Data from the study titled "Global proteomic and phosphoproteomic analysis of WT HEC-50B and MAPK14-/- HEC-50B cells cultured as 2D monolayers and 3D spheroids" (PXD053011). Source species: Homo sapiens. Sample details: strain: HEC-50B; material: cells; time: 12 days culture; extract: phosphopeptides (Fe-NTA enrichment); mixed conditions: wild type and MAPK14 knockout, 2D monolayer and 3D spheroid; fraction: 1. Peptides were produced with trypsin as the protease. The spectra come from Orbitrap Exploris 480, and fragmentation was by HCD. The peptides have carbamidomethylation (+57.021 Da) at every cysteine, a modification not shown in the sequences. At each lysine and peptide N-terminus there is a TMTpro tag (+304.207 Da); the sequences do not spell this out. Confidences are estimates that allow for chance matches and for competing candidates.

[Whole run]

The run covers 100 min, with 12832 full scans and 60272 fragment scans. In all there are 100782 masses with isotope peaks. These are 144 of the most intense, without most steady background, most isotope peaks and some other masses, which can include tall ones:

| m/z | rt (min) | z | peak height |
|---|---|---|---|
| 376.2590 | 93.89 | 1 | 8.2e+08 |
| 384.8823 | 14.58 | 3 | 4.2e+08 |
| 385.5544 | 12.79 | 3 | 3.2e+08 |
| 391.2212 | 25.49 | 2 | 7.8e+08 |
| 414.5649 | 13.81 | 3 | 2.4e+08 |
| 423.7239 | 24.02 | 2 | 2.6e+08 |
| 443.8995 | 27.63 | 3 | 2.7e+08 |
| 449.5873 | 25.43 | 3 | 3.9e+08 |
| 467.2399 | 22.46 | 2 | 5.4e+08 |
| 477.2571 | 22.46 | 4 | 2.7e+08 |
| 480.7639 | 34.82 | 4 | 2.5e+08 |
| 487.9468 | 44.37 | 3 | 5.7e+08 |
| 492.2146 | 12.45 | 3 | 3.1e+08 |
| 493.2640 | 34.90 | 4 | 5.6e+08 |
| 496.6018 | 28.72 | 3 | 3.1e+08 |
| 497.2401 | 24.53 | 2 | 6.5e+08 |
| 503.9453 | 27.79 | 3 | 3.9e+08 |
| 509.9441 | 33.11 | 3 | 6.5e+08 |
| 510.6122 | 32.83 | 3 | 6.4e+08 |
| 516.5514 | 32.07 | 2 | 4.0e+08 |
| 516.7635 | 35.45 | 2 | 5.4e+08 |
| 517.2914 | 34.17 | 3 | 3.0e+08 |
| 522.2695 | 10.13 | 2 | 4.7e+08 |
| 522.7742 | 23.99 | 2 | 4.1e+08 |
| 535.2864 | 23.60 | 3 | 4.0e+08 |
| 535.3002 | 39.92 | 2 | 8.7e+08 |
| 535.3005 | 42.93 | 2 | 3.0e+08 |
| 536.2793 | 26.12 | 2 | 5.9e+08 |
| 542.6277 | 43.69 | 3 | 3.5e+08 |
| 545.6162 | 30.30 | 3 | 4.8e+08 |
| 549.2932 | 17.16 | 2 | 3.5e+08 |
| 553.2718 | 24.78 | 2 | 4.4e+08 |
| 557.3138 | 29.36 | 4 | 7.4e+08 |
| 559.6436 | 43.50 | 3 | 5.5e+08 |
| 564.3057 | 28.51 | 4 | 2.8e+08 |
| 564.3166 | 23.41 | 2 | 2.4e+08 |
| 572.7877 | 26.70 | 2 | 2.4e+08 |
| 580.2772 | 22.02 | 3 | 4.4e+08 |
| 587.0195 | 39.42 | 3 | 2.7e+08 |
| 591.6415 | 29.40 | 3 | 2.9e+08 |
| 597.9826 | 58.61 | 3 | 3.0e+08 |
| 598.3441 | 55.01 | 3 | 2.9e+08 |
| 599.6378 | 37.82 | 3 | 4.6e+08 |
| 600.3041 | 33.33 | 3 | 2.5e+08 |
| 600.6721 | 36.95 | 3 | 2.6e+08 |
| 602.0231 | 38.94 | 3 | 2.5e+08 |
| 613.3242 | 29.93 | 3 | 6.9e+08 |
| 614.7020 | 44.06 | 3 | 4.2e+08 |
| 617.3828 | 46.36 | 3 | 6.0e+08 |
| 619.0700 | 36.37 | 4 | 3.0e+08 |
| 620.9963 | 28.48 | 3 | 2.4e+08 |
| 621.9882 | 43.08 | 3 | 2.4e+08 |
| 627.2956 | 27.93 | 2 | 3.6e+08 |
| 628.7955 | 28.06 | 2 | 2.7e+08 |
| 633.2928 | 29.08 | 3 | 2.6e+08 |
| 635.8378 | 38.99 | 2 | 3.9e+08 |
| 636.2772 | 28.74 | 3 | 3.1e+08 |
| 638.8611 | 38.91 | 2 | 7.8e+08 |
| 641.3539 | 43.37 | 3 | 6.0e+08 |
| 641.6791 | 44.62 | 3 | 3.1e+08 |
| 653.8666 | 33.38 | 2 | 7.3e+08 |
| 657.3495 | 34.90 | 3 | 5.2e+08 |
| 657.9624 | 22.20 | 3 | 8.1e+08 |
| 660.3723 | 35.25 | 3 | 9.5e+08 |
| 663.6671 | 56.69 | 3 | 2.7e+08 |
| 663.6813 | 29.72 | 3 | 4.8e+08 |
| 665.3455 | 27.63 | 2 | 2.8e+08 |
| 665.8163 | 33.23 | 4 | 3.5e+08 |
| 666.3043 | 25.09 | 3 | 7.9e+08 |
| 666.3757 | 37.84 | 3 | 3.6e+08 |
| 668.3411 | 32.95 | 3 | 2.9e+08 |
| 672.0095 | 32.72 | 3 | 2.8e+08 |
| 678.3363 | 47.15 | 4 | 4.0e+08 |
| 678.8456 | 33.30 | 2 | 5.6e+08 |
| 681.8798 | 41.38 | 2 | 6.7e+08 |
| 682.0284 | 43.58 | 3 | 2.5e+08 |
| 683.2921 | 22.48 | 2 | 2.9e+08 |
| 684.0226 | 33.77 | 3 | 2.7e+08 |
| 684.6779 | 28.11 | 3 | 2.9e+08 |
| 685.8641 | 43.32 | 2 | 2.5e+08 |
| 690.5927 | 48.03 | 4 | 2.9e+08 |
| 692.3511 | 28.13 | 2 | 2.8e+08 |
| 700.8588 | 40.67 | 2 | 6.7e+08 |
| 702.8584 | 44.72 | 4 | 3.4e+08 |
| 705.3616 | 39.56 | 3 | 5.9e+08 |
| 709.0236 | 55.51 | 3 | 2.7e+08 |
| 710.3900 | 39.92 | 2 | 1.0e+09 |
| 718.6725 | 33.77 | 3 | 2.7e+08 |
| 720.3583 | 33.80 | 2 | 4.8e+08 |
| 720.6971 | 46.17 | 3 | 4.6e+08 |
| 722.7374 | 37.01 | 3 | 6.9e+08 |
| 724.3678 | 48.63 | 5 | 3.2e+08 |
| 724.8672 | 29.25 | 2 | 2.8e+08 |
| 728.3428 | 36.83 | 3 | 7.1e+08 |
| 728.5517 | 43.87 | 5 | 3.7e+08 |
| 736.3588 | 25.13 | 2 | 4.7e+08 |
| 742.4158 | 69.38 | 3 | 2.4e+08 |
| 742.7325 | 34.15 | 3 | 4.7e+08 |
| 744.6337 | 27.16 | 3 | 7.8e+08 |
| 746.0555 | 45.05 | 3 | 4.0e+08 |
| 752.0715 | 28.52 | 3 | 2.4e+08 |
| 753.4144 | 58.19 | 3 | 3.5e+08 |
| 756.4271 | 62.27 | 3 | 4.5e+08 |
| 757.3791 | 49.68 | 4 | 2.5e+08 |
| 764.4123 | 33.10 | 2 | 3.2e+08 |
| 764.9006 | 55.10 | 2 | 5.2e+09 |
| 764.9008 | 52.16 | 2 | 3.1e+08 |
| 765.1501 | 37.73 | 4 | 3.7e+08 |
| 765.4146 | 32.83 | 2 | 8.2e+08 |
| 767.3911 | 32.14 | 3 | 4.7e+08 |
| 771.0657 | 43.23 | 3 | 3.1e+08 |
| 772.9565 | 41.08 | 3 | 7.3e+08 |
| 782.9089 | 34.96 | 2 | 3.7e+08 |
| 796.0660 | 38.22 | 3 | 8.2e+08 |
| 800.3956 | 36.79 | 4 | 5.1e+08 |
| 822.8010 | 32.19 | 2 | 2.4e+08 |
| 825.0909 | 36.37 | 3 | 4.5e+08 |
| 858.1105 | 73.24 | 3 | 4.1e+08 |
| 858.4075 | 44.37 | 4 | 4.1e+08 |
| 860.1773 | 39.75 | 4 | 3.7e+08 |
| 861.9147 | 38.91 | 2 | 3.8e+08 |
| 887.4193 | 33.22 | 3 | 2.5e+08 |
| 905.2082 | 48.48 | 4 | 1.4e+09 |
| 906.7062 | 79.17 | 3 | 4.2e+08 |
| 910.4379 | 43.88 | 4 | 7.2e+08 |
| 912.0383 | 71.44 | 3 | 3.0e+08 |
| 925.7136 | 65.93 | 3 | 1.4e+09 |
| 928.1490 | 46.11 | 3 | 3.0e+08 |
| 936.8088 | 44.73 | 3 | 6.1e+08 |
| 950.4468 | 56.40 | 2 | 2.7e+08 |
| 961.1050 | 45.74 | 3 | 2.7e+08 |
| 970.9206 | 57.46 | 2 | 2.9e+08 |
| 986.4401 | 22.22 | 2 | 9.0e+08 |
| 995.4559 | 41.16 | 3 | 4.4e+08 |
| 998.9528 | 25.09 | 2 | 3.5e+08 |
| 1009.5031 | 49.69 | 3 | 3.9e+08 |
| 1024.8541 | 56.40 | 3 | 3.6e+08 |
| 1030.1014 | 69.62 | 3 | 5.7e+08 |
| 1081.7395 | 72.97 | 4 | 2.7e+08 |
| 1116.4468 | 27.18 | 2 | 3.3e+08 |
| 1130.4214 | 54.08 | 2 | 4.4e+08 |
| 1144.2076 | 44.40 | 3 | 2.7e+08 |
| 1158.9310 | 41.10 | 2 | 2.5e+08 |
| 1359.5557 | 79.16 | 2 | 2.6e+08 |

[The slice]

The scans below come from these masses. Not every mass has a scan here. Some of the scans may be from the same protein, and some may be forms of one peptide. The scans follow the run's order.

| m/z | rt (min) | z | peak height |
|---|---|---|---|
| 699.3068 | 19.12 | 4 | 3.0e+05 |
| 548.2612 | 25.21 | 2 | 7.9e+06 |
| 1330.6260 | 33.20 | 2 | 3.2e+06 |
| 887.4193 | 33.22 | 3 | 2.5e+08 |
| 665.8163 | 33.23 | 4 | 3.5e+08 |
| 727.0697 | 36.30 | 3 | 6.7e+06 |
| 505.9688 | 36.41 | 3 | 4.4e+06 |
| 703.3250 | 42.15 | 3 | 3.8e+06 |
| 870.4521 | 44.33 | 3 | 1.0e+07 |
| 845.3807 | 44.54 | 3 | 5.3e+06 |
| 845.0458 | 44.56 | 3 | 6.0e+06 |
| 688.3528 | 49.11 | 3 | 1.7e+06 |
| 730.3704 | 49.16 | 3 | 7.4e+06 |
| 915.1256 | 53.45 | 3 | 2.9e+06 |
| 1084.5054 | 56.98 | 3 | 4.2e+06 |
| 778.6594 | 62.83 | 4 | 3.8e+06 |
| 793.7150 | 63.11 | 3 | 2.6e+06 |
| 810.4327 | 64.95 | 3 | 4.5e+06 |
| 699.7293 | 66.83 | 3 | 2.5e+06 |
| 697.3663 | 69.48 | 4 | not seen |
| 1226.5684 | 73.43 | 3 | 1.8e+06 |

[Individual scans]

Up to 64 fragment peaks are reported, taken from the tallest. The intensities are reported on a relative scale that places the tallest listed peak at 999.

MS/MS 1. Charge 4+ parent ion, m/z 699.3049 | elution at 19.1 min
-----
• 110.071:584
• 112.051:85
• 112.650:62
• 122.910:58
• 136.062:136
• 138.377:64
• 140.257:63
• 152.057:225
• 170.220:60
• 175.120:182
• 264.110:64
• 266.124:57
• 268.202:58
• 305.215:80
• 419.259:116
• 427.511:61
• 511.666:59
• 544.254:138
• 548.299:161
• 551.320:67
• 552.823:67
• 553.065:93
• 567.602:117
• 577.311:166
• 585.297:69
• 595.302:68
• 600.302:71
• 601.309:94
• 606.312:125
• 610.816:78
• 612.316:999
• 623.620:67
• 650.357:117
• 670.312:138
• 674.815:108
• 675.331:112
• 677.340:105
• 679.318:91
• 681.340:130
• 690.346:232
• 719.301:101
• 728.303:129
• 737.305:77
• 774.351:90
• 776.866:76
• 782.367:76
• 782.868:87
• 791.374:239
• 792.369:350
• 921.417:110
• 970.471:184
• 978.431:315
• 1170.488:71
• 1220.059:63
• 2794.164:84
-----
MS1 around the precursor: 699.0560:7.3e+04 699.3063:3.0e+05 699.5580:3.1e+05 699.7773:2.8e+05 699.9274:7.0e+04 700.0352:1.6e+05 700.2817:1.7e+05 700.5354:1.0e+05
Identified fragments: y1 +R at 175.12; y9 at 970.47; y11++ +PR at 612.32; b1 +N at 419.26; b2 +E at 548.30; b3 +E at 677.34; b4 +D at 792.37; b5 +E at 921.42; b6 +G at 978.43; y6-NH3 at 600.30; y13-H2O++ at 690.35; y15-H3PO4++ at 791.37; b4-H2O at 774.35; b11-H3PO4++ at 737.31; parent-H3PO4++++ at 674.82; immonium H at 110.07; whole tag at 305.22
Best match: NEEDEGHS(+79.97)N(+0.98)SSPRHSEAATAQR
Posterior probability: 50%
Next best: NEEDEGHSNSS(+79.97)PRHSEAATAQR as its M+1 isotope (40%)
Source protein: Heterogeneous nuclear ribonucleoprotein D0 (HNRNPD, Q14103)

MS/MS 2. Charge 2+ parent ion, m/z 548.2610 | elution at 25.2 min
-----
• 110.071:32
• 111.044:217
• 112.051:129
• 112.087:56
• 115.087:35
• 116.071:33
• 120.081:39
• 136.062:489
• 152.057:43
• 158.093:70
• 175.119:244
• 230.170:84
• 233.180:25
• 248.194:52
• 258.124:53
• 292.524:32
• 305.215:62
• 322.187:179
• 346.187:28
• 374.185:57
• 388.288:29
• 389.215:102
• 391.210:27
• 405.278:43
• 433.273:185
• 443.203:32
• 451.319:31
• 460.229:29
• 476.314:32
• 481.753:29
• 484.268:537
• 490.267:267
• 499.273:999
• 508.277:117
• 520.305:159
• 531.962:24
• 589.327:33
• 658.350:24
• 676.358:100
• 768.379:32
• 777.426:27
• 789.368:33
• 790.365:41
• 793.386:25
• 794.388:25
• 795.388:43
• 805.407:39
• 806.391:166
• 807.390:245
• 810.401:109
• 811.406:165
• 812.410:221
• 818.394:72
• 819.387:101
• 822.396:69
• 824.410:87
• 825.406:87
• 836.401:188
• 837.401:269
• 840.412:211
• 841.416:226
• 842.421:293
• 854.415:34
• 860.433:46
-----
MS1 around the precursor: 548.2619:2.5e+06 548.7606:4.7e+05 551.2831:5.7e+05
Identified fragments: none
Best match: not identified

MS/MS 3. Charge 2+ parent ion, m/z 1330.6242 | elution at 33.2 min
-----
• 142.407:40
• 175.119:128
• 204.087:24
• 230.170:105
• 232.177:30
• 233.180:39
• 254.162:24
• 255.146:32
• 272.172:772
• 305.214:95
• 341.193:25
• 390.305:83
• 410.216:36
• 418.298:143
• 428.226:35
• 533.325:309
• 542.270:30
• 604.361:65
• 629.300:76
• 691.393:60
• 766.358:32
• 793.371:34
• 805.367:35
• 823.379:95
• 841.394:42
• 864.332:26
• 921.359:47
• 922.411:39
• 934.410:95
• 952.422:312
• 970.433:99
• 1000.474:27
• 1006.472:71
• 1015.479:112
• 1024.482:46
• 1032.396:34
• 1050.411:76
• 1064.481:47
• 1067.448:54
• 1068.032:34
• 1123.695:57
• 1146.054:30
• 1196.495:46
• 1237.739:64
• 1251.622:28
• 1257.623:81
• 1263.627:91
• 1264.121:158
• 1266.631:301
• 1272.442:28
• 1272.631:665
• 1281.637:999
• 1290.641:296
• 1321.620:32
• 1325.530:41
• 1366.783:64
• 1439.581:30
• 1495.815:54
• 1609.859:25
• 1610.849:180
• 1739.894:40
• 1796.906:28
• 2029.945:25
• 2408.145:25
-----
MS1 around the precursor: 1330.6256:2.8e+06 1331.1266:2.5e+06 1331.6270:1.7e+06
Identified fragments: y1 +R at 175.12; y2 +P at 272.17; y7 at 864.33; y8 +G at 921.36; b1 +I at 418.30; b2 +D at 533.33; b3 +A at 604.36; b4 +S at 691.39; b5 +K at 1123.70; b6 +N at 1237.74; b7 +E at 1366.78; b8 +E at 1495.82; b9 +D at 1610.85; b10 +E at 1739.89; b11 +G at 1796.91; b14++ +HSN at 1068.03; y2-H2O at 254.16; y2-NH3 at 255.15; y3-H3PO4 at 341.19; y4-H3PO4 at 428.23; y5-H3PO4 at 542.27; y6-H3PO4 at 629.30; y7-H3PO4 at 766.36; y8-H3PO4 at 823.38; y9-H3PO4 at 952.42; y9-H2O at 1032.40; y10-H3PO4 at 1067.45; y11-H3PO4 at 1196.50; y12-H3PO4 at 1325.53; y13-H3PO4 at 1439.58; y16-H3PO4 at 2029.95; y16-H3PO4++ at 1015.48; b16-H3PO4++ at 1146.05; a1 at 390.31; parent-H3PO4++ at 1281.64; parent-H2O++ at 1321.62; whole tag at 305.21
Best match: IDASKNEEDEGHSNSS(+79.97)PR
Posterior probability: 98%
Source protein: Heterogeneous nuclear ribonucleoprotein D0 (HNRNPD, Q14103)

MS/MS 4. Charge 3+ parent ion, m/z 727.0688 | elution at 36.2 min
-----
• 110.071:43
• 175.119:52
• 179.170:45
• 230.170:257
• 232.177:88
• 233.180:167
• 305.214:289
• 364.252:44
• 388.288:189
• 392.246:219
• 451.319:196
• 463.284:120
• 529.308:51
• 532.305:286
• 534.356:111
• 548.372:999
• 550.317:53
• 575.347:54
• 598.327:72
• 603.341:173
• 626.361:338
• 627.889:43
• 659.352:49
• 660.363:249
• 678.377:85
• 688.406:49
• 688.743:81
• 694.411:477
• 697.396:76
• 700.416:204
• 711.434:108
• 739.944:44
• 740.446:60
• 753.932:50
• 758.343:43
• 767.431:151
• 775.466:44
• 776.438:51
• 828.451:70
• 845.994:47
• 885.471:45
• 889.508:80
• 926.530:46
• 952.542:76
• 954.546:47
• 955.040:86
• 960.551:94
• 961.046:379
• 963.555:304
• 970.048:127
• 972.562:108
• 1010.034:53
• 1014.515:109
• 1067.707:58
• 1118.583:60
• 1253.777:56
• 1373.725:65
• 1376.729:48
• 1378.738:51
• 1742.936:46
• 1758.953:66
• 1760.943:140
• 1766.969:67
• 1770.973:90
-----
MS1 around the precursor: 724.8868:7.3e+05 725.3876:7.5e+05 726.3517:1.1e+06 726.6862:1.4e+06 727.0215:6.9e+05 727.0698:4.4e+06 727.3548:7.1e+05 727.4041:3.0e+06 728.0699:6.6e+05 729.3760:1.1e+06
Identified fragments: y1 +K at 451.32; y2 +P at 548.37; y4 +SK at 1067.71; y4++ at 534.36; y6 +GE at 1253.78; y8++ +PA at 711.43; y9++ +G at 739.94; y10++ +A at 775.47; b1 +S at 392.25; b2 +A at 463.28; b5 +S(+79.97)AG at 758.34; b3-H3PO4 at 532.31; b4-H3PO4 at 603.34; b5-H3PO4 at 660.36; b7-H3PO4 at 828.45; b8-H3PO4 at 885.47; b9-H3PO4 at 1014.52; b11-H3PO4++ at 767.43; a1 at 364.25; parent-H3PO4+++ at 694.41; whole tag at 305.21; y9++ 13C at 740.45
Best match: SAS(+79.97)AGPAGESKPK
Posterior probability: 99%
Source protein: E3 ubiquitin-protein ligase RNF10 (RNF10, Q8N5U6)

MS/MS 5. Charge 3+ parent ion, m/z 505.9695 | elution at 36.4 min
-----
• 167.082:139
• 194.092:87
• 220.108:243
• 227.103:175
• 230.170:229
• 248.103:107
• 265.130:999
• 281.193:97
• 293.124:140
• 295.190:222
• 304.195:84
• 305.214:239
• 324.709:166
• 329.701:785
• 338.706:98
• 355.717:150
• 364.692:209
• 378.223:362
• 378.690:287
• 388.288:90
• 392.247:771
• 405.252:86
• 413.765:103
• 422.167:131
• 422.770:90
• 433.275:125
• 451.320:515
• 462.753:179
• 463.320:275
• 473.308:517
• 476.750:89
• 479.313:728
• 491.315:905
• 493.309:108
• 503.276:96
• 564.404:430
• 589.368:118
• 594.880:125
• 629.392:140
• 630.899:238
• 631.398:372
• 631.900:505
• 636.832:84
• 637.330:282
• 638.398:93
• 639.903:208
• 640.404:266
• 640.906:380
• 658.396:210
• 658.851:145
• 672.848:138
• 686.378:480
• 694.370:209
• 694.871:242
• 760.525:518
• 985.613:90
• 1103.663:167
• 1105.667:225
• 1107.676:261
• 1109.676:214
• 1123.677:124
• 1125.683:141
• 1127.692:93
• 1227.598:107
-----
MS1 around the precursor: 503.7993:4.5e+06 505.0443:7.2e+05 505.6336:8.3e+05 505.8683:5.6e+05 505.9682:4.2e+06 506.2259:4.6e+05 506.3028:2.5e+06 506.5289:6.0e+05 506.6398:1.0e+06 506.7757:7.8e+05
Identified fragments: y1 +K at 451.32; y2 +L at 564.40; y4 +PV at 760.53; b1 +Q at 433.28; b2 +R at 589.37; b2++ at 295.19; b3++ +S(+79.97) at 378.69; b5++ +PV at 476.75; b3-H3PO4 at 658.40; b3-H3PO4++ at 329.70; parent-H3PO4+++ at 473.31; whole tag at 305.21
Best match: QRS(+79.97)PVLK
Posterior probability: 99%
Source protein: Capping protein, Arp2/3 and myosin-I linker protein 2 (CARMIL2, Q6F5E8)

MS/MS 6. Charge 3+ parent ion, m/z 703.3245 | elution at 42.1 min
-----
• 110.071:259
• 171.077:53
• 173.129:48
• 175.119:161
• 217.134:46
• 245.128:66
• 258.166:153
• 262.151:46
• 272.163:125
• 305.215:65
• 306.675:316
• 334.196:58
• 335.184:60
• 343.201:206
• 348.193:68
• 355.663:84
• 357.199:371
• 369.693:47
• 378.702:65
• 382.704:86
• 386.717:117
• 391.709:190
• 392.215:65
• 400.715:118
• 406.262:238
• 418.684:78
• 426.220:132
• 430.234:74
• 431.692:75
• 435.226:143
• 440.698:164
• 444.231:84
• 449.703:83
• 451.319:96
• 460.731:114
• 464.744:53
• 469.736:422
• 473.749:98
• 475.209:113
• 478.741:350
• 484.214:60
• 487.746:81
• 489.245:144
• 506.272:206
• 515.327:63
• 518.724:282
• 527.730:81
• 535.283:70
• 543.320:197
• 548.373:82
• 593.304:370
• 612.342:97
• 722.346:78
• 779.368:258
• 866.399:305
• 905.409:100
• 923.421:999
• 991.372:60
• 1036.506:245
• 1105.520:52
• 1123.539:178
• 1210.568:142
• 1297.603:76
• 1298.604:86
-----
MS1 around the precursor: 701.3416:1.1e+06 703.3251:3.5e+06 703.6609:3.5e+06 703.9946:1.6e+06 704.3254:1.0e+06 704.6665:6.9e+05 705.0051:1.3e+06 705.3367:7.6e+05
Identified fragments: y1 +R at 175.12; y2 +S at 262.15; y4 +PF at 506.27; y5 +S at 593.30; y6 +E at 722.35; y7 +G at 779.37; y8 +S at 866.40; y9 +G at 923.42; y10 +L at 1036.51; y11 +S at 1123.54; y12 +S at 1210.57; y13 +S at 1297.60; b1 +T at 406.26; b2 +H at 543.32; b2++ at 272.16; b3++ +S(+79.97) at 355.66; b5++ +TS at 449.70; y2-NH3 at 245.13; y4-NH3 at 489.25; y9-H2O at 905.41; y11-H2O at 1105.52; b3-H3PO4 at 612.34; b3-H3PO4++ at 306.68; b4-H3PO4++ at 357.20; b5-H3PO4++ at 400.72; b5-H2O++ at 440.70; b6-H3PO4++ at 444.23; b6-H2O++ at 484.21; b7-H3PO4++ at 487.75; b7-H2O++ at 527.73; a2 at 515.33; immonium H at 110.07; whole tag at 305.22; y13 13C at 1298.60
Best match: THS(+79.97)TSSSLGSGESPFSR
Posterior probability: 98%
Source protein: Protein NDRG3 (NDRG3, Q9UGV2)

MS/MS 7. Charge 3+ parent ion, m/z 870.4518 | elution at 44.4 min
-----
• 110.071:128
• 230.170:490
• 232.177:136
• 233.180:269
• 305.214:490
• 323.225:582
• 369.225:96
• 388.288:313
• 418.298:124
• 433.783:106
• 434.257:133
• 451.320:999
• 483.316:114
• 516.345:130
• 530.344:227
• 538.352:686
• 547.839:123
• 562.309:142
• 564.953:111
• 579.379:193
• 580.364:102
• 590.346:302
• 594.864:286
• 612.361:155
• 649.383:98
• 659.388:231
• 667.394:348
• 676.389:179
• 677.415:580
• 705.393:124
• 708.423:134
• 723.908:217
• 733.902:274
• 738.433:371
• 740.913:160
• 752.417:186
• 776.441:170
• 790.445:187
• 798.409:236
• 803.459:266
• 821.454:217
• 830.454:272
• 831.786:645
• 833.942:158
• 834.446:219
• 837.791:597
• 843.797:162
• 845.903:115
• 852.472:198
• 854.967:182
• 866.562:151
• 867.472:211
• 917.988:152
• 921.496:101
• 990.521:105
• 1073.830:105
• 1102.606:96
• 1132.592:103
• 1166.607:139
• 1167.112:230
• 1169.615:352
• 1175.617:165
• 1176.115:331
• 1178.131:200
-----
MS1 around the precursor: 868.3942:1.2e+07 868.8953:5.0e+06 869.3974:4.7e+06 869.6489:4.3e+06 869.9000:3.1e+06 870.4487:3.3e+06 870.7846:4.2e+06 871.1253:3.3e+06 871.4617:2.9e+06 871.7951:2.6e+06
Identified fragments: y1 +K at 451.32; y2 +E at 580.36; y3 +P at 677.42; b1 +E at 434.26; b2 +K at 866.56; b2++ at 433.78; b5++ +PTD at 590.35; b7++ +TE at 705.39; b8++ +G at 733.90; b9++ +L at 790.45; b10++ +E at 854.97; y5-H3PO4 at 803.46; y8-H3PO4 at 1102.61; b12-H3PO4++ at 917.99; parent-H3PO4+++ at 837.79; whole tag at 305.21
Best match: EKPTDTEGLEGS(+79.97)PEK
Posterior probability: 90%
Source protein: Protein phosphatase 1 regulatory subunit 12B (PPP1R12B, O60237)

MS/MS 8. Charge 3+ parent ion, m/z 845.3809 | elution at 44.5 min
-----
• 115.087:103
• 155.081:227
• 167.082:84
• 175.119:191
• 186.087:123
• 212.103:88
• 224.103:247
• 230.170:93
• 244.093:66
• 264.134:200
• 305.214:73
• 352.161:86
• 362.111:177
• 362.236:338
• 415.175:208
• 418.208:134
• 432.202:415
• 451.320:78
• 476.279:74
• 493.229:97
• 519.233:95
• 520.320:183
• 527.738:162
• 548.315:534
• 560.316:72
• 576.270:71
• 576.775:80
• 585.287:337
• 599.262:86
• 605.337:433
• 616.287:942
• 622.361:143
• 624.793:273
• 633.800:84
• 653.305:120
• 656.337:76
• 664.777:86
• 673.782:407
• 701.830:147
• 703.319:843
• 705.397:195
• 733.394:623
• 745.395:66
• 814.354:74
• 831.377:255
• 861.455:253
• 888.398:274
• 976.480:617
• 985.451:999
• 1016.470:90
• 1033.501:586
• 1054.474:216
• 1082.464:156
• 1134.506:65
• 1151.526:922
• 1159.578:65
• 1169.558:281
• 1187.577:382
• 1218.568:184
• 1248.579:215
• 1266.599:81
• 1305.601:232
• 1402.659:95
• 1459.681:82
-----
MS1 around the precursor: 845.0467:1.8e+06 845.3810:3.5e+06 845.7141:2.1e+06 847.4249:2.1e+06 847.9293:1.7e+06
Identified fragments: y1 +R at 175.12; y3 +PC at 432.20; y4 +S at 519.23; y5 +P at 616.29; y6 +S at 703.32; y6++ at 352.16; y7 +Q at 831.38; y8 +G at 888.40; y9 +P at 985.45; y9++ at 493.23; y12++ +PPS(+79.97) at 673.78; b1 +G at 362.24; b2 +W at 548.32; b3 +G at 605.34; b4 +Q at 733.39; b5 +Q at 861.46; b6 +D at 976.48; b7 +G at 1033.50; b9 +PG at 1187.58; y3-NH3 at 415.18; y5-NH3 at 599.26; y7-NH3 at 814.35; y10-H3PO4 at 1054.47; y10-H3PO4++ at 527.74; y11-H3PO4 at 1151.53; y11-H3PO4++ at 576.27; y12-H3PO4 at 1248.58; y12-H3PO4++ at 624.79; y12-H2O++ at 664.78; y13-H3PO4 at 1305.60; y13-H3PO4++ at 653.31; y14-H3PO4 at 1402.66; y14-H3PO4++ at 701.83; y15-H3PO4 at 1459.68; b7-NH3 at 1016.47; b9-H2O at 1169.56; a2 at 520.32; a4 at 705.40; a9 at 1159.58; int(GP) at 155.08; int(GQ) at 186.09; int(GPG) at 212.10; int(QD) at 244.09; int(PPS(+79.97)) at 362.11; whole tag at 305.21; y11-H3PO4++ 13C at 576.78
Best match: GWGQQDGPGPPS(+79.97)PGQSPSPCR as its M+1 isotope
Posterior probability: 99%
Source protein: Capping protein, Arp2/3 and myosin-I linker protein 2 (CARMIL2, Q6F5E8)

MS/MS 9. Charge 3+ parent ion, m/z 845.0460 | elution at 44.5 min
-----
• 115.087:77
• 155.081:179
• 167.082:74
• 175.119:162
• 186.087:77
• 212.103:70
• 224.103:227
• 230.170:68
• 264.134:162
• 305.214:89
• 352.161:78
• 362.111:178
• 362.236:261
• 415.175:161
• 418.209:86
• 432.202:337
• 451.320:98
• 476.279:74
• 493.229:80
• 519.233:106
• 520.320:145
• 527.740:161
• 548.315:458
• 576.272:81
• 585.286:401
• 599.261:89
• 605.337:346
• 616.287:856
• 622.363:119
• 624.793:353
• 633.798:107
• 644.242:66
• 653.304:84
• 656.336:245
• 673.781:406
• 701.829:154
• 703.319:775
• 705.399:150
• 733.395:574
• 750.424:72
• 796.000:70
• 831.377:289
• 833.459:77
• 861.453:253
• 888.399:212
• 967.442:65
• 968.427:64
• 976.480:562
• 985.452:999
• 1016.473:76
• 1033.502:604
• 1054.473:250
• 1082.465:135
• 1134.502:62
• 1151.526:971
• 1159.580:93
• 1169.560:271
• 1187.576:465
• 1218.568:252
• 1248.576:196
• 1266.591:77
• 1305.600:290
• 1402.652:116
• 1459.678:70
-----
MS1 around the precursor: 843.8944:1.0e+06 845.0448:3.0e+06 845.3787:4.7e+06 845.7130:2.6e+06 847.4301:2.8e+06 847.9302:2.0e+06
Identified fragments: y1 +R at 175.12; y3 +PC at 432.20; y4 +S at 519.23; y5 +P at 616.29; y6 +S at 703.32; y6++ at 352.16; y7 +Q at 831.38; y8 +G at 888.40; y9 +P at 985.45; y9++ at 493.23; y12++ +PPS(+79.97) at 673.78; b1 +G at 362.24; b2 +W at 548.32; b3 +G at 605.34; b4 +Q at 733.40; b5 +Q at 861.45; b6 +D at 976.48; b7 +G at 1033.50; b9 +PG at 1187.58; y3-NH3 at 415.18; y5-NH3 at 599.26; y9-H2O at 967.44; y9-NH3 at 968.43; y10-H3PO4 at 1054.47; y10-H3PO4++ at 527.74; y11-H3PO4 at 1151.53; y11-H3PO4++ at 576.27; y12-H3PO4 at 1248.58; y12-H3PO4++ at 624.79; y13-H3PO4 at 1305.60; y13-H3PO4++ at 653.30; y14-H3PO4 at 1402.65; y14-H3PO4++ at 701.83; y15-H3PO4 at 1459.68; b7-NH3 at 1016.47; b9-H2O at 1169.56; a2 at 520.32; a4 at 705.40; a5 at 833.46; a9 at 1159.58; int(GP) at 155.08; int(GQ) at 186.09; int(GPG) at 212.10; int(PPS(+79.97)) at 362.11; int(PPS(+79.97)PGQ) at 644.24; whole tag at 305.21
Best match: GWGQQDGPGPPS(+79.97)PGQSPSPCR
Posterior probability: 99%
Source protein: Capping protein, Arp2/3 and myosin-I linker protein 2 (CARMIL2, Q6F5E8)

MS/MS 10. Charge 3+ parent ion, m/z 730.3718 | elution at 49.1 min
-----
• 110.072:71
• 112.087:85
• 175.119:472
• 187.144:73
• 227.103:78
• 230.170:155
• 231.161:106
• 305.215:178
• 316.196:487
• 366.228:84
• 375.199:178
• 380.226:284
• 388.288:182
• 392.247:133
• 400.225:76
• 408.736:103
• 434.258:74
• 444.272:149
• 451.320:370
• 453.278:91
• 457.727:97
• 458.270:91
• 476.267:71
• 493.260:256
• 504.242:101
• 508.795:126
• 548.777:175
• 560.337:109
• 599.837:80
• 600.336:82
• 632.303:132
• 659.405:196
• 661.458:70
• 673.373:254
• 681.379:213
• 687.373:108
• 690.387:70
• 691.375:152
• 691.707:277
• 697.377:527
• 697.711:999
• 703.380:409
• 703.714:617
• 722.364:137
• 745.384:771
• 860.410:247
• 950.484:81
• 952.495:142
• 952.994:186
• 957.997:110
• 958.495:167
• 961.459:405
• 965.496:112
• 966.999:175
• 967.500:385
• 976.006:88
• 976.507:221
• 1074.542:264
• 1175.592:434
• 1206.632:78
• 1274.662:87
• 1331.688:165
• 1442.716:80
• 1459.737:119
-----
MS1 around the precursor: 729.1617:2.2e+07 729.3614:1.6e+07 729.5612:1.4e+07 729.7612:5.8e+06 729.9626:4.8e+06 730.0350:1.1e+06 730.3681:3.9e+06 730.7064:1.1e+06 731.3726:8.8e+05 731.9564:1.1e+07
Identified fragments: y1 +R at 175.12; y3 +AE at 375.20; y4 +E at 504.24; y5 +Q at 632.30; y6 +L at 745.38; y7 +D at 860.41; y8 +T at 961.46; y9 +L at 1074.54; y10 +T at 1175.59; y11 +V at 1274.66; y12 +G at 1331.69; y13 +Q at 1459.74; b1++ +R at 231.16; b5++ at 457.73; b10++ at 722.36; y13-NH3 at 1442.72; b3-H3PO4++ at 316.20; b4-H3PO4++ at 380.23; b5-H3PO4++ at 408.74; b6-H3PO4++ at 458.27; b7-H3PO4++ at 508.80; b7-H2O++ at 548.78; b10-H3PO4++ at 673.37; parent-H3PO4+++ at 697.38; immonium R-NH3 at 112.09; whole tag at 305.22; parent-H3PO4+++ 13C at 697.71
Best match: RST(+79.97)QGVTLTDLQEAER as its M+1 isotope
Posterior probability: 70%
Next best: RS(+79.97)TQGVTLTDLQEAER as its M+1 isotope (30%)
These differ only in where the modification sits.
Source protein: Protein phosphatase 1 regulatory subunit 12B (PPP1R12B, O60237)

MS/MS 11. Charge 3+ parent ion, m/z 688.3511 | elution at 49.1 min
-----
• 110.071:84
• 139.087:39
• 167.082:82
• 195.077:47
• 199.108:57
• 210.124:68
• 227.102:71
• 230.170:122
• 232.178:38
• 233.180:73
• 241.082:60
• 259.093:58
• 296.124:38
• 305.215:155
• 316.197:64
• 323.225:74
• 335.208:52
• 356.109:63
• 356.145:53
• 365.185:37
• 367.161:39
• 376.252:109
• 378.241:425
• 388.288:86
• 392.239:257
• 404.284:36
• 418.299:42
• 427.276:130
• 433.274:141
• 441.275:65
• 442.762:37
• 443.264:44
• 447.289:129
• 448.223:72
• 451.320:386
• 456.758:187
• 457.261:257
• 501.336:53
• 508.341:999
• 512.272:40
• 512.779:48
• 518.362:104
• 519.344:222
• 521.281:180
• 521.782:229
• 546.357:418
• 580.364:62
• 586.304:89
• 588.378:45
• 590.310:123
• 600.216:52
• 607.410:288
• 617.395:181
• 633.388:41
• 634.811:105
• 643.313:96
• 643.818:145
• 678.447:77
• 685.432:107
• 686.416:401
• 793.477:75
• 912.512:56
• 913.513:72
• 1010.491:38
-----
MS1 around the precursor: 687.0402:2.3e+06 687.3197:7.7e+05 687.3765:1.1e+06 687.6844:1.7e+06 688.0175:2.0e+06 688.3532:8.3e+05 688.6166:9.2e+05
Identified fragments: y1 +K at 451.32; y2 +G at 508.34; y3 +V at 607.41; y4 +A at 678.45; y5 +D at 793.48; b1 +A at 376.25; b2 +G at 433.27; b3 +L at 546.36; b4 +A at 617.40; b7 +S(+79.97)PE at 1010.49; b5-H3PO4 at 686.42; b7-H3PO4 at 912.51; a3 at 518.36; int(PE-CO) at 199.11; int(PE) at 227.10; int(EE-H2O) at 241.08; int(EE) at 259.09; int(PEE) at 356.15; int(PEEED) at 600.22; whole tag at 305.22; b7-H3PO4 13C at 913.51
Best match: AGLAS(+79.97)PEEEDAVGK as its M+2 isotope
Posterior probability: 99%
Source protein: Protein timeless homolog (TIMELESS, Q9UNS1)

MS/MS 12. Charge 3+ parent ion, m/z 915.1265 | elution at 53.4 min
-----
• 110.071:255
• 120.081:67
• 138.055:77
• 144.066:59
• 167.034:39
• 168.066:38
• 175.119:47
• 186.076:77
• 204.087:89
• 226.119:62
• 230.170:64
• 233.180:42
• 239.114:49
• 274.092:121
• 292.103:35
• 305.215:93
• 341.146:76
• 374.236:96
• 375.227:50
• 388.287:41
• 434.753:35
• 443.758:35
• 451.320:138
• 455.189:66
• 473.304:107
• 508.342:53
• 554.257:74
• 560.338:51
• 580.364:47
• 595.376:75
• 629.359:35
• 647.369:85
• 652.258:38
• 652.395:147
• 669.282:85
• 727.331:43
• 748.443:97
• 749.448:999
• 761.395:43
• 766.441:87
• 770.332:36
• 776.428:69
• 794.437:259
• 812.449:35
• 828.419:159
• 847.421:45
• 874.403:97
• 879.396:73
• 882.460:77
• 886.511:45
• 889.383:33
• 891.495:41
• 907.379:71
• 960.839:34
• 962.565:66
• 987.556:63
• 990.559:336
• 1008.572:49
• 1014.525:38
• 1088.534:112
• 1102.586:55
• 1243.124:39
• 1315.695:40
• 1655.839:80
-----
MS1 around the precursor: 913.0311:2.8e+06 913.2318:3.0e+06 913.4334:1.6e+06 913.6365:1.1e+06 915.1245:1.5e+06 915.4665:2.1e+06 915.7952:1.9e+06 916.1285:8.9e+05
Identified fragments: y1 +K at 451.32; y2 +G at 508.34; y3 +S at 595.38; y4 +G at 652.40; y5 +P at 749.45; y5++ at 375.23; y6 +H at 886.51; y6++ at 443.76; y7 +T at 987.56; y8 +D at 1102.59; y10 +NV at 1315.70; y13 +PQD at 1655.84; y13++ at 828.42; b7 at 1088.53; y6-H2O++ at 434.75; b2-H3PO4 at 473.30; b3-H3PO4 at 560.34; b4-H3PO4 at 647.37; b4-H2O at 727.33; b5-H3PO4 at 794.44; b5-H2O at 874.40; b6-H3PO4 at 891.50; b7-H3PO4 at 990.56; parent-H3PO4+++ at 882.46; int(PQ) at 226.12; int(TH) at 239.11; int(PQD) at 341.15; int(PQDN) at 455.19; int(PQDNV) at 554.26; int(PQDNVD) at 669.28; immonium H at 110.07; immonium F at 120.08; whole tag at 305.22
Best match: S(+79.97)VSSFPVPQDNVDTHPGSGK
Posterior probability: 90%
Next best: SVS(+79.97)SFPVPQDNVDTHPGSGK (5%)
These differ only in where the modification sits.
Source protein: Autophagy-related protein 16-1 (ATG16L1, Q676U5)

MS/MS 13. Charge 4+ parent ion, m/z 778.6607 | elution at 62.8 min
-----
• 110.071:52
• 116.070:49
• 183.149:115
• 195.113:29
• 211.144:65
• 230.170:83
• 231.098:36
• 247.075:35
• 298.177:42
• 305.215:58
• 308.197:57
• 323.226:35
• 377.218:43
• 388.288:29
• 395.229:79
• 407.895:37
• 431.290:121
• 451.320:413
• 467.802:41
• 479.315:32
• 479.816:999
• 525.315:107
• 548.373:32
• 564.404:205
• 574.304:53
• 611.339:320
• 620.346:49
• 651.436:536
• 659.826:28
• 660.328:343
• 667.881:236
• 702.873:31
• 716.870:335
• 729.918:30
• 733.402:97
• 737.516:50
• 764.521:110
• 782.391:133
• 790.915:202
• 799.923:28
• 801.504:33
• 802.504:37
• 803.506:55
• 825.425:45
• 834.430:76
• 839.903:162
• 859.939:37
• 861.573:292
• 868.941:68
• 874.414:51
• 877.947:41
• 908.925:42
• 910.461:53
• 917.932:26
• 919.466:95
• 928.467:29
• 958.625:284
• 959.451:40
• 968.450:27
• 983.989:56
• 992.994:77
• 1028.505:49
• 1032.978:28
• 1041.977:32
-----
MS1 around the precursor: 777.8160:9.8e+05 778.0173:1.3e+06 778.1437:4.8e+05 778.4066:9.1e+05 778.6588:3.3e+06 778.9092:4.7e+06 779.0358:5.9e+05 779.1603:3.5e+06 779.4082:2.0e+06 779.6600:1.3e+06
Identified fragments: y1 +K at 451.32; y2 +I at 564.40; y3 +S at 651.44; y4 +I at 764.52; y5 +P at 861.57; y5++ at 431.29; y6 +P at 958.63; y6++ at 479.82; b1 +K at 737.52; b5++ at 574.30; b7++ +GD at 660.33; b8++ +I at 716.87; b9++ +M at 782.39; b10++ +D at 839.90; b14++ at 1041.98; b4-H3PO4++ at 467.80; b5-H3PO4++ at 525.32; b7-H3PO4++ at 611.34; b8-H3PO4++ at 667.88; b9-H3PO4++ at 733.40; b10-H3PO4++ at 790.92; b11-H3PO4++ at 834.43; b11-H2O++ at 874.41; b12-H3PO4++ at 877.95; b12-H2O++ at 917.93; b13-H3PO4++ at 928.47; b13-H2O++ at 968.45; b14-H3PO4++ at 992.99; b14-H2O++ at 1032.98; b15-H3PO4++ at 1028.51; int(PI-CO) at 183.15; int(PP) at 195.11; int(PI) at 211.14; int(TE) at 231.10; int(MD) at 247.08; int(PIS) at 298.18; int(PPI) at 308.20; int(PPIS) at 395.23; whole tag at 305.22
Best match: KAGS(+79.97)DGDIMDSSTEAPPISIK
Posterior probability: 99%
Source protein: Capping protein, Arp2/3 and myosin-I linker protein 2 (CARMIL2, Q6F5E8)

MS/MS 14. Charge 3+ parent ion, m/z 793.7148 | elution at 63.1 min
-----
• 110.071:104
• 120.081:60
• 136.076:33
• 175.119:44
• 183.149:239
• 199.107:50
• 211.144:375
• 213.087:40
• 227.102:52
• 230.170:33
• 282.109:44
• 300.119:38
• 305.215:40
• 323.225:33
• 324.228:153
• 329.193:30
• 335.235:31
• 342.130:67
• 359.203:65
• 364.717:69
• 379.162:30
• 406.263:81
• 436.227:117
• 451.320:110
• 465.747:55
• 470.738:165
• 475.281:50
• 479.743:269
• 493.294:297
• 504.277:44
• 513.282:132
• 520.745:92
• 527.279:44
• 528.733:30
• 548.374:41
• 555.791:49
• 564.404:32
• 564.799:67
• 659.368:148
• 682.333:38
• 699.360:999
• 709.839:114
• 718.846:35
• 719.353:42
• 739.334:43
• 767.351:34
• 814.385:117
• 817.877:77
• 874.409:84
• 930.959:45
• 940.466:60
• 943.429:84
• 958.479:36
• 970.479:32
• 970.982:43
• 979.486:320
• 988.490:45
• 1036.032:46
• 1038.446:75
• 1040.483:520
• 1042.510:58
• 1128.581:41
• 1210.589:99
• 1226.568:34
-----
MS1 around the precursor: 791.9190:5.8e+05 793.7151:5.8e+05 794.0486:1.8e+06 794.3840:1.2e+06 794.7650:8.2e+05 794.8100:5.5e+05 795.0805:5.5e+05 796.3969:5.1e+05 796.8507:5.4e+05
Identified fragments: y1 +R at 175.12; y3 +GP at 329.19; y6 +PCL at 699.36; y7 +D at 814.39; y8 +E at 943.43; y9 +P at 1040.48; y9++ at 520.75; y11 +GL at 1210.59; b1 +T at 406.26; b2 +S at 493.29; b9 at 1226.57; y6-NH3 at 682.33; b2-H2O at 475.28; b4-H3PO4 at 659.37; b4-H2O at 739.33; b7-H3PO4 at 958.48; b7-H2O at 1038.45; b9-H3PO4 at 1128.58; int(LP-CO) at 183.15; int(PE-CO) at 199.11; int(LP) at 211.14; int(PD) at 213.09; int(PE) at 227.10; int(PDS-H2O) at 282.11; int(PDS) at 300.12; int(PED) at 342.13; whole tag at 305.22
Best match: TSPS(+79.97)PDSLGLPEDPCLGPR
Posterior probability: 90%
Next best: TS(+79.97)PSPDSLGLPEDPCLGPR (10%)
These differ only in where the modification sits.
Source protein: Capping protein, Arp2/3 and myosin-I linker protein 2 (CARMIL2, Q6F5E8)

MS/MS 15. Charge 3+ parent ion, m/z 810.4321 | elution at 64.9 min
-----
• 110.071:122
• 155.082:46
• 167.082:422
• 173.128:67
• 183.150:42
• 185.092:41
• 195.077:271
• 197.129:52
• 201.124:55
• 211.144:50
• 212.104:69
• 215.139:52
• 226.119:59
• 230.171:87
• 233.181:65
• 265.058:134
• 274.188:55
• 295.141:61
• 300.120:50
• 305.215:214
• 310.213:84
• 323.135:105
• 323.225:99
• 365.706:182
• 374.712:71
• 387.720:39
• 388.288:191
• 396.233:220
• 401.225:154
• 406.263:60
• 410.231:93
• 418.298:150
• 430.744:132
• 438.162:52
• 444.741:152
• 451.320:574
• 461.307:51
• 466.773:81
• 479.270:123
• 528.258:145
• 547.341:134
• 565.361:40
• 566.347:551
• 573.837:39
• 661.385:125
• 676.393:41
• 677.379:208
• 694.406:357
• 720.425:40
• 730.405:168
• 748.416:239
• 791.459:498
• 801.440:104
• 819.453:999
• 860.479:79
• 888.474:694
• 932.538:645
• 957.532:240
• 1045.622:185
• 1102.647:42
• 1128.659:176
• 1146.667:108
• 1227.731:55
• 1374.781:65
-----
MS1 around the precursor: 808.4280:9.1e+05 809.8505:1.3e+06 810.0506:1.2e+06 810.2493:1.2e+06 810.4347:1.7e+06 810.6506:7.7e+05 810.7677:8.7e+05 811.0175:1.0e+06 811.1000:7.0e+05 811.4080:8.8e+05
Identified fragments: y1 +K at 451.32; y2 +D at 566.35; y3 +Q at 694.41; y4 +P at 791.46; y4++ at 396.23; y6++ +PS(+79.97) at 528.26; b1 +L at 418.30; b2 +E at 547.34; b3 +N at 661.39; b4 +S at 748.42; b5 +A at 819.45; b6 +L at 932.54; b7 +L at 1045.62; b8 +T at 1146.67; b10 +VE at 1374.78; y3-H2O at 676.39; y3-NH3 at 677.38; y4-NH3++ at 387.72; y5-H3PO4 at 860.48; y5-H3PO4++ at 430.74; y6-H3PO4 at 957.53; y6-H3PO4++ at 479.27; b4-H2O at 730.41; b5-H2O at 801.44; b8-H2O at 1128.66; b9-H2O at 1227.73; a4 at 720.43; int(TV-CO) at 173.13; int(LT-H2O) at 197.13; int(TV) at 201.12; int(LT) at 215.14; int(PQ) at 226.12; int(PS(+79.97)) at 265.06; whole tag at 305.22
Best match: LENSALLTVEPS(+79.97)PQDK
Posterior probability: 99%
Source protein: Tumor necrosis factor receptor superfamily member 21 (TNFRSF21, O75509)

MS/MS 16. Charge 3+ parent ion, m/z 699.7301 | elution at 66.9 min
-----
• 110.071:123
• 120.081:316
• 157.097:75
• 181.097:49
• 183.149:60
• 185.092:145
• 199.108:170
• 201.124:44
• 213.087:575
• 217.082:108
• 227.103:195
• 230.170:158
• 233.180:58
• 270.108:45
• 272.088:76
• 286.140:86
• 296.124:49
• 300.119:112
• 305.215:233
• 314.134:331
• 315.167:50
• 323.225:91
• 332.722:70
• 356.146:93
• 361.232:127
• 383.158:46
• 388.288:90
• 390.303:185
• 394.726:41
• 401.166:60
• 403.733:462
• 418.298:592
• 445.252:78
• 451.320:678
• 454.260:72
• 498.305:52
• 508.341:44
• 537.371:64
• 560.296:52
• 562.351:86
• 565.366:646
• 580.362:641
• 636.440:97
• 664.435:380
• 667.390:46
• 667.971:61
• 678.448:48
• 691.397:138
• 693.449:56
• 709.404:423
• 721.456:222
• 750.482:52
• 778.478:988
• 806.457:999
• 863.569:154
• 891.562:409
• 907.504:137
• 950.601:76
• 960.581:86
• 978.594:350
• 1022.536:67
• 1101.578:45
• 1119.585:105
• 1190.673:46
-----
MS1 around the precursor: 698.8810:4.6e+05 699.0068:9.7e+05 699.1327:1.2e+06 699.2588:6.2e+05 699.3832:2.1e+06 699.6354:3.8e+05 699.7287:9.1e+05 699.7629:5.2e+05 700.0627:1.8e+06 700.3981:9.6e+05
Identified fragments: y1 +K at 451.32; y2 +E at 580.36; y3 +E at 709.40; y4 +P at 806.46; y4++ at 403.73; y5 +T at 907.50; y5++ at 454.26; y6 +D at 1022.54; y7 +P at 1119.59; y7++ at 560.30; b1 +I at 418.30; b2 +F at 565.37; b3 +V at 664.44; b4 +G at 721.46; b5 +G at 778.48; b6 +L at 891.56; b7 +S at 978.59; b9 +PD at 1190.67; y2-H2O at 562.35; y3-H2O at 691.40; y4-H2O++ at 394.73; y5-H2O++ at 445.25; y7-H2O at 1101.58; b7-H2O at 960.58; a1 at 390.30; a2 at 537.37; a3 at 636.44; a5 at 750.48; a6 at 863.57; a7 at 950.60; int(VG) at 157.10; int(TP-H2O) at 181.10; int(SP) at 185.09; int(TP) at 199.11; int(LS) at 201.12; int(PD) at 213.09; int(DT) at 217.08; int(PE) at 227.10; int(PDT-H2O) at 296.12; int(SPD) at 300.12; int(PDT) at 314.13; int(GGLS) at 315.17; int(PEE) at 356.15; int(SPDT) at 401.17; immonium F at 120.08; whole tag at 305.22
Best match: IFVGGLSPDTPEEK
Posterior probability: 99%
Source protein: Heterogeneous nuclear ribonucleoprotein D0 (HNRNPD, Q14103)

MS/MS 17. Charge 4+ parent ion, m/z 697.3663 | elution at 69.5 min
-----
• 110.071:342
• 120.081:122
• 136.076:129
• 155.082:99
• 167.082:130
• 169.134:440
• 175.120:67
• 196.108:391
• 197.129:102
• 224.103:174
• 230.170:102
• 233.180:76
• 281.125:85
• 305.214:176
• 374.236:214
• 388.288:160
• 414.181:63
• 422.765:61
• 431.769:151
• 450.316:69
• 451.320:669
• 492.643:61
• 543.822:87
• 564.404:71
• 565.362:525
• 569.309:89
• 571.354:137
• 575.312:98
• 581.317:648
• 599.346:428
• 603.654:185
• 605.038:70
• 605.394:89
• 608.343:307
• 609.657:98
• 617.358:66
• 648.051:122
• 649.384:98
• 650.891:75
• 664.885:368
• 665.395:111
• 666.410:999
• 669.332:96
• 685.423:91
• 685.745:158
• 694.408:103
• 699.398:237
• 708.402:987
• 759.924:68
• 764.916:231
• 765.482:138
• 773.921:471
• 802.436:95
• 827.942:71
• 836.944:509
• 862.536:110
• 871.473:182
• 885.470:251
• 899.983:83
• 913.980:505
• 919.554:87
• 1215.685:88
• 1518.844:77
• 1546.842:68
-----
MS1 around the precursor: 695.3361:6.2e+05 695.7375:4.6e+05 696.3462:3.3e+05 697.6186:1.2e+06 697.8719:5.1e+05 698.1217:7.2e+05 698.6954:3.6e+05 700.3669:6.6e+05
Identified fragments: y1 +K at 451.32; y2 +N at 565.36; y3 +T at 666.41; y4 +V at 765.48; y5 +P at 862.54; y5++ at 431.77; y6 +G at 919.55; b6++ at 543.82; b7 +E at 1215.69; b7++ at 608.34; b8++ +L at 664.89; b9++ +S at 708.40; b10 +M at 1546.84; b10++ at 773.92; b11++ +G at 802.44; y3-NH3 at 649.38; y4-H2O++ at 374.24; y5-H2O++ at 422.77; b9-H2O++ at 699.40; b10-H2O++ at 764.92; b12-H3PO4++ at 836.94; b13-H3PO4++ at 885.47; b14-H3PO4++ at 913.98; a10 at 1518.84; int(PG) at 155.08; int(PV-CO) at 169.13; int(PV) at 197.13; whole tag at 305.21
Best match: TRPWLQELSMGS(+79.97)PGPVTNK
Posterior probability: 98%
Source protein: AP-4 complex accessory subunit Tepsin (TEPSIN, Q96N21)

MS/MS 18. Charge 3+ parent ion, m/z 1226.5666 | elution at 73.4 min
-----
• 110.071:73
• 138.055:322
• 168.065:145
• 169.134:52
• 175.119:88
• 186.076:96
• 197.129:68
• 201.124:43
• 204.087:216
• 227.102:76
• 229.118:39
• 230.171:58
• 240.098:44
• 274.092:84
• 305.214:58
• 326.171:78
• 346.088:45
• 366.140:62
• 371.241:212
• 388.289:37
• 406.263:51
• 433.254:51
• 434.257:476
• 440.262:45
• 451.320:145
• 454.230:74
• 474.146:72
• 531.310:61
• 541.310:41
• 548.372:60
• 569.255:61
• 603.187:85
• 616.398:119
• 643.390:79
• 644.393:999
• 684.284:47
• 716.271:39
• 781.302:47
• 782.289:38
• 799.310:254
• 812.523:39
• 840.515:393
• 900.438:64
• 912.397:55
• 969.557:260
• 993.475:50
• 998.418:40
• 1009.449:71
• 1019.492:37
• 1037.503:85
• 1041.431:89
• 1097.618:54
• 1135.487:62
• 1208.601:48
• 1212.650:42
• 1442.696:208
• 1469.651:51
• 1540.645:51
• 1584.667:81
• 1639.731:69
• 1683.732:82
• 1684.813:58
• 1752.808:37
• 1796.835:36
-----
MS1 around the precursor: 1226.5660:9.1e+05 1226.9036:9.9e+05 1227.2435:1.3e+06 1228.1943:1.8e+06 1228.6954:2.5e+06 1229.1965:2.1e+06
Identified fragments: y1 +R at 175.12; y3 +PV at 371.24; y8 at 998.42; y9 +H at 1135.49; b1 +E at 434.26; b2 +P at 531.31; b3 +L at 644.39; b5 +PV at 840.52; b6 +E at 969.56; b7 +Q at 1097.62; b8 +D at 1212.65; b10 +DD at 1442.70; b12 +IE at 1684.81; y4-H3PO4 at 440.26; y5-H3PO4 at 541.31; y8-H3PO4 at 900.44; y9-H3PO4 at 1037.50; y13-H3PO4 at 1469.65; y14-H3PO4 at 1584.67; y15-H3PO4 at 1683.73; y16-H3PO4 at 1796.84; a1 at 406.26; a3 at 616.40; a5 at 812.52; int(PV-CO) at 169.13; int(PV) at 197.13; int(VE-CO) at 201.12; int(VE) at 229.12; int(PVE) at 326.17; int(DDD) at 346.09; int(PVEQ) at 454.23; int(QDDD) at 474.15; int(PVEQD) at 569.26; int(PVEQDD) at 684.28; immonium H at 110.07; whole tag at 305.21
Best match: EPLPVEQDDDIEVIVDETSDHTEETS(+79.97)PVR
Posterior probability: 98%
Source protein: Autophagy-related protein 16-1 (ATG16L1, Q676U5)

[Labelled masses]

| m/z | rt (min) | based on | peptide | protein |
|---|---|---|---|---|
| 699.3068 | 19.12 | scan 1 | NEEDEGHS(+79.97)N(+0.98)SSPRHSEAATAQR (modification uncertain) | HNRNPD |
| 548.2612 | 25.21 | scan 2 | no label | - |
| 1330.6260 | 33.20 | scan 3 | IDASKNEEDEGHSNSS(+79.97)PR | HNRNPD |
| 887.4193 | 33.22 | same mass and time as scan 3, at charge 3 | IDASKNEEDEGHSNSS(+79.97)PR | HNRNPD |
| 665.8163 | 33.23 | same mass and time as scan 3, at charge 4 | IDASKNEEDEGHSNSS(+79.97)PR | HNRNPD |
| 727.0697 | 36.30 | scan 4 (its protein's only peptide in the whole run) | SAS(+79.97)AGPAGESKPK | RNF10 (rests on one peptide) |
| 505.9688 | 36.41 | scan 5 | QRS(+79.97)PVLK | CARMIL2 |
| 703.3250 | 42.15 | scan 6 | THS(+79.97)TSSSLGSGESPFSR | NDRG3 |
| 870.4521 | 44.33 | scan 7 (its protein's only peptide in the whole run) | EKPTDTEGLEGS(+79.97)PEK | PPP1R12B (rests on one peptide) |
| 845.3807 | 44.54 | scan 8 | GWGQQDGPGPPS(+79.97)PGQSPSPCR as its M+1 isotope | CARMIL2 |
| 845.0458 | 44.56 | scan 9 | GWGQQDGPGPPS(+79.97)PGQSPSPCR | CARMIL2 |
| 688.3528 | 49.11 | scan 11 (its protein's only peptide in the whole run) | AGLAS(+79.97)PEEEDAVGK as its M+2 isotope | TIMELESS (rests on one peptide) |
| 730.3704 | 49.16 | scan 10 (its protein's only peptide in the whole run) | RST(+79.97)QGVTLTDLQEAER as its M+1 isotope (site uncertain) | PPP1R12B (rests on one peptide) |
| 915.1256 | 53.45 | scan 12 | S(+79.97)VSSFPVPQDNVDTHPGSGK (site uncertain) | ATG16L1 |
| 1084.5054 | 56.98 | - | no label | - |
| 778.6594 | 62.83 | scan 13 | KAGS(+79.97)DGDIMDSSTEAPPISIK | CARMIL2 |
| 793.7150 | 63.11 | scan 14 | TSPS(+79.97)PDSLGLPEDPCLGPR (site uncertain) | CARMIL2 |
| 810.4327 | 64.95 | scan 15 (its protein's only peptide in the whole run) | LENSALLTVEPS(+79.97)PQDK | TNFRSF21 (rests on one peptide) |
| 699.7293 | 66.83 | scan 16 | IFVGGLSPDTPEEK | HNRNPD |
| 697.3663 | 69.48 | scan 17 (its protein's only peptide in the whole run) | TRPWLQELSMGS(+79.97)PGPVTNK | TEPSIN (rests on one peptide) |
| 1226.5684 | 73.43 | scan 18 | EPLPVEQDDDIEVIVDETSDHTEETS(+79.97)PVR | ATG16L1 |

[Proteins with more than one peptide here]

- Scans 1, 3 and 16: 3 peptides of Heterogeneous nuclear ribonucleoprotein D0 (HNRNPD, Q14103). These scans cover residues 68-94 and 184-197 of its 355 residues.
- Scans 5, 8, 9, 13 and 14: 4 peptides of Capping protein, Arp2/3 and myosin-I linker protein 2 (CARMIL2, Q6F5E8). These scans cover residues 1243-1263, 1304-1343 and 1379-1385 of its 1435 residues.
- Scans 7 and 10: 2 peptides of Protein phosphatase 1 regulatory subunit 12B (PPP1R12B, O60237). These scans cover residues 644-659 and 676-690 of its 982 residues.
- Scans 12 and 18: 2 peptides of Autophagy-related protein 16-1 (ATG16L1, Q676U5). These scans cover residues 230-258 and 287-306 of its 607 residues.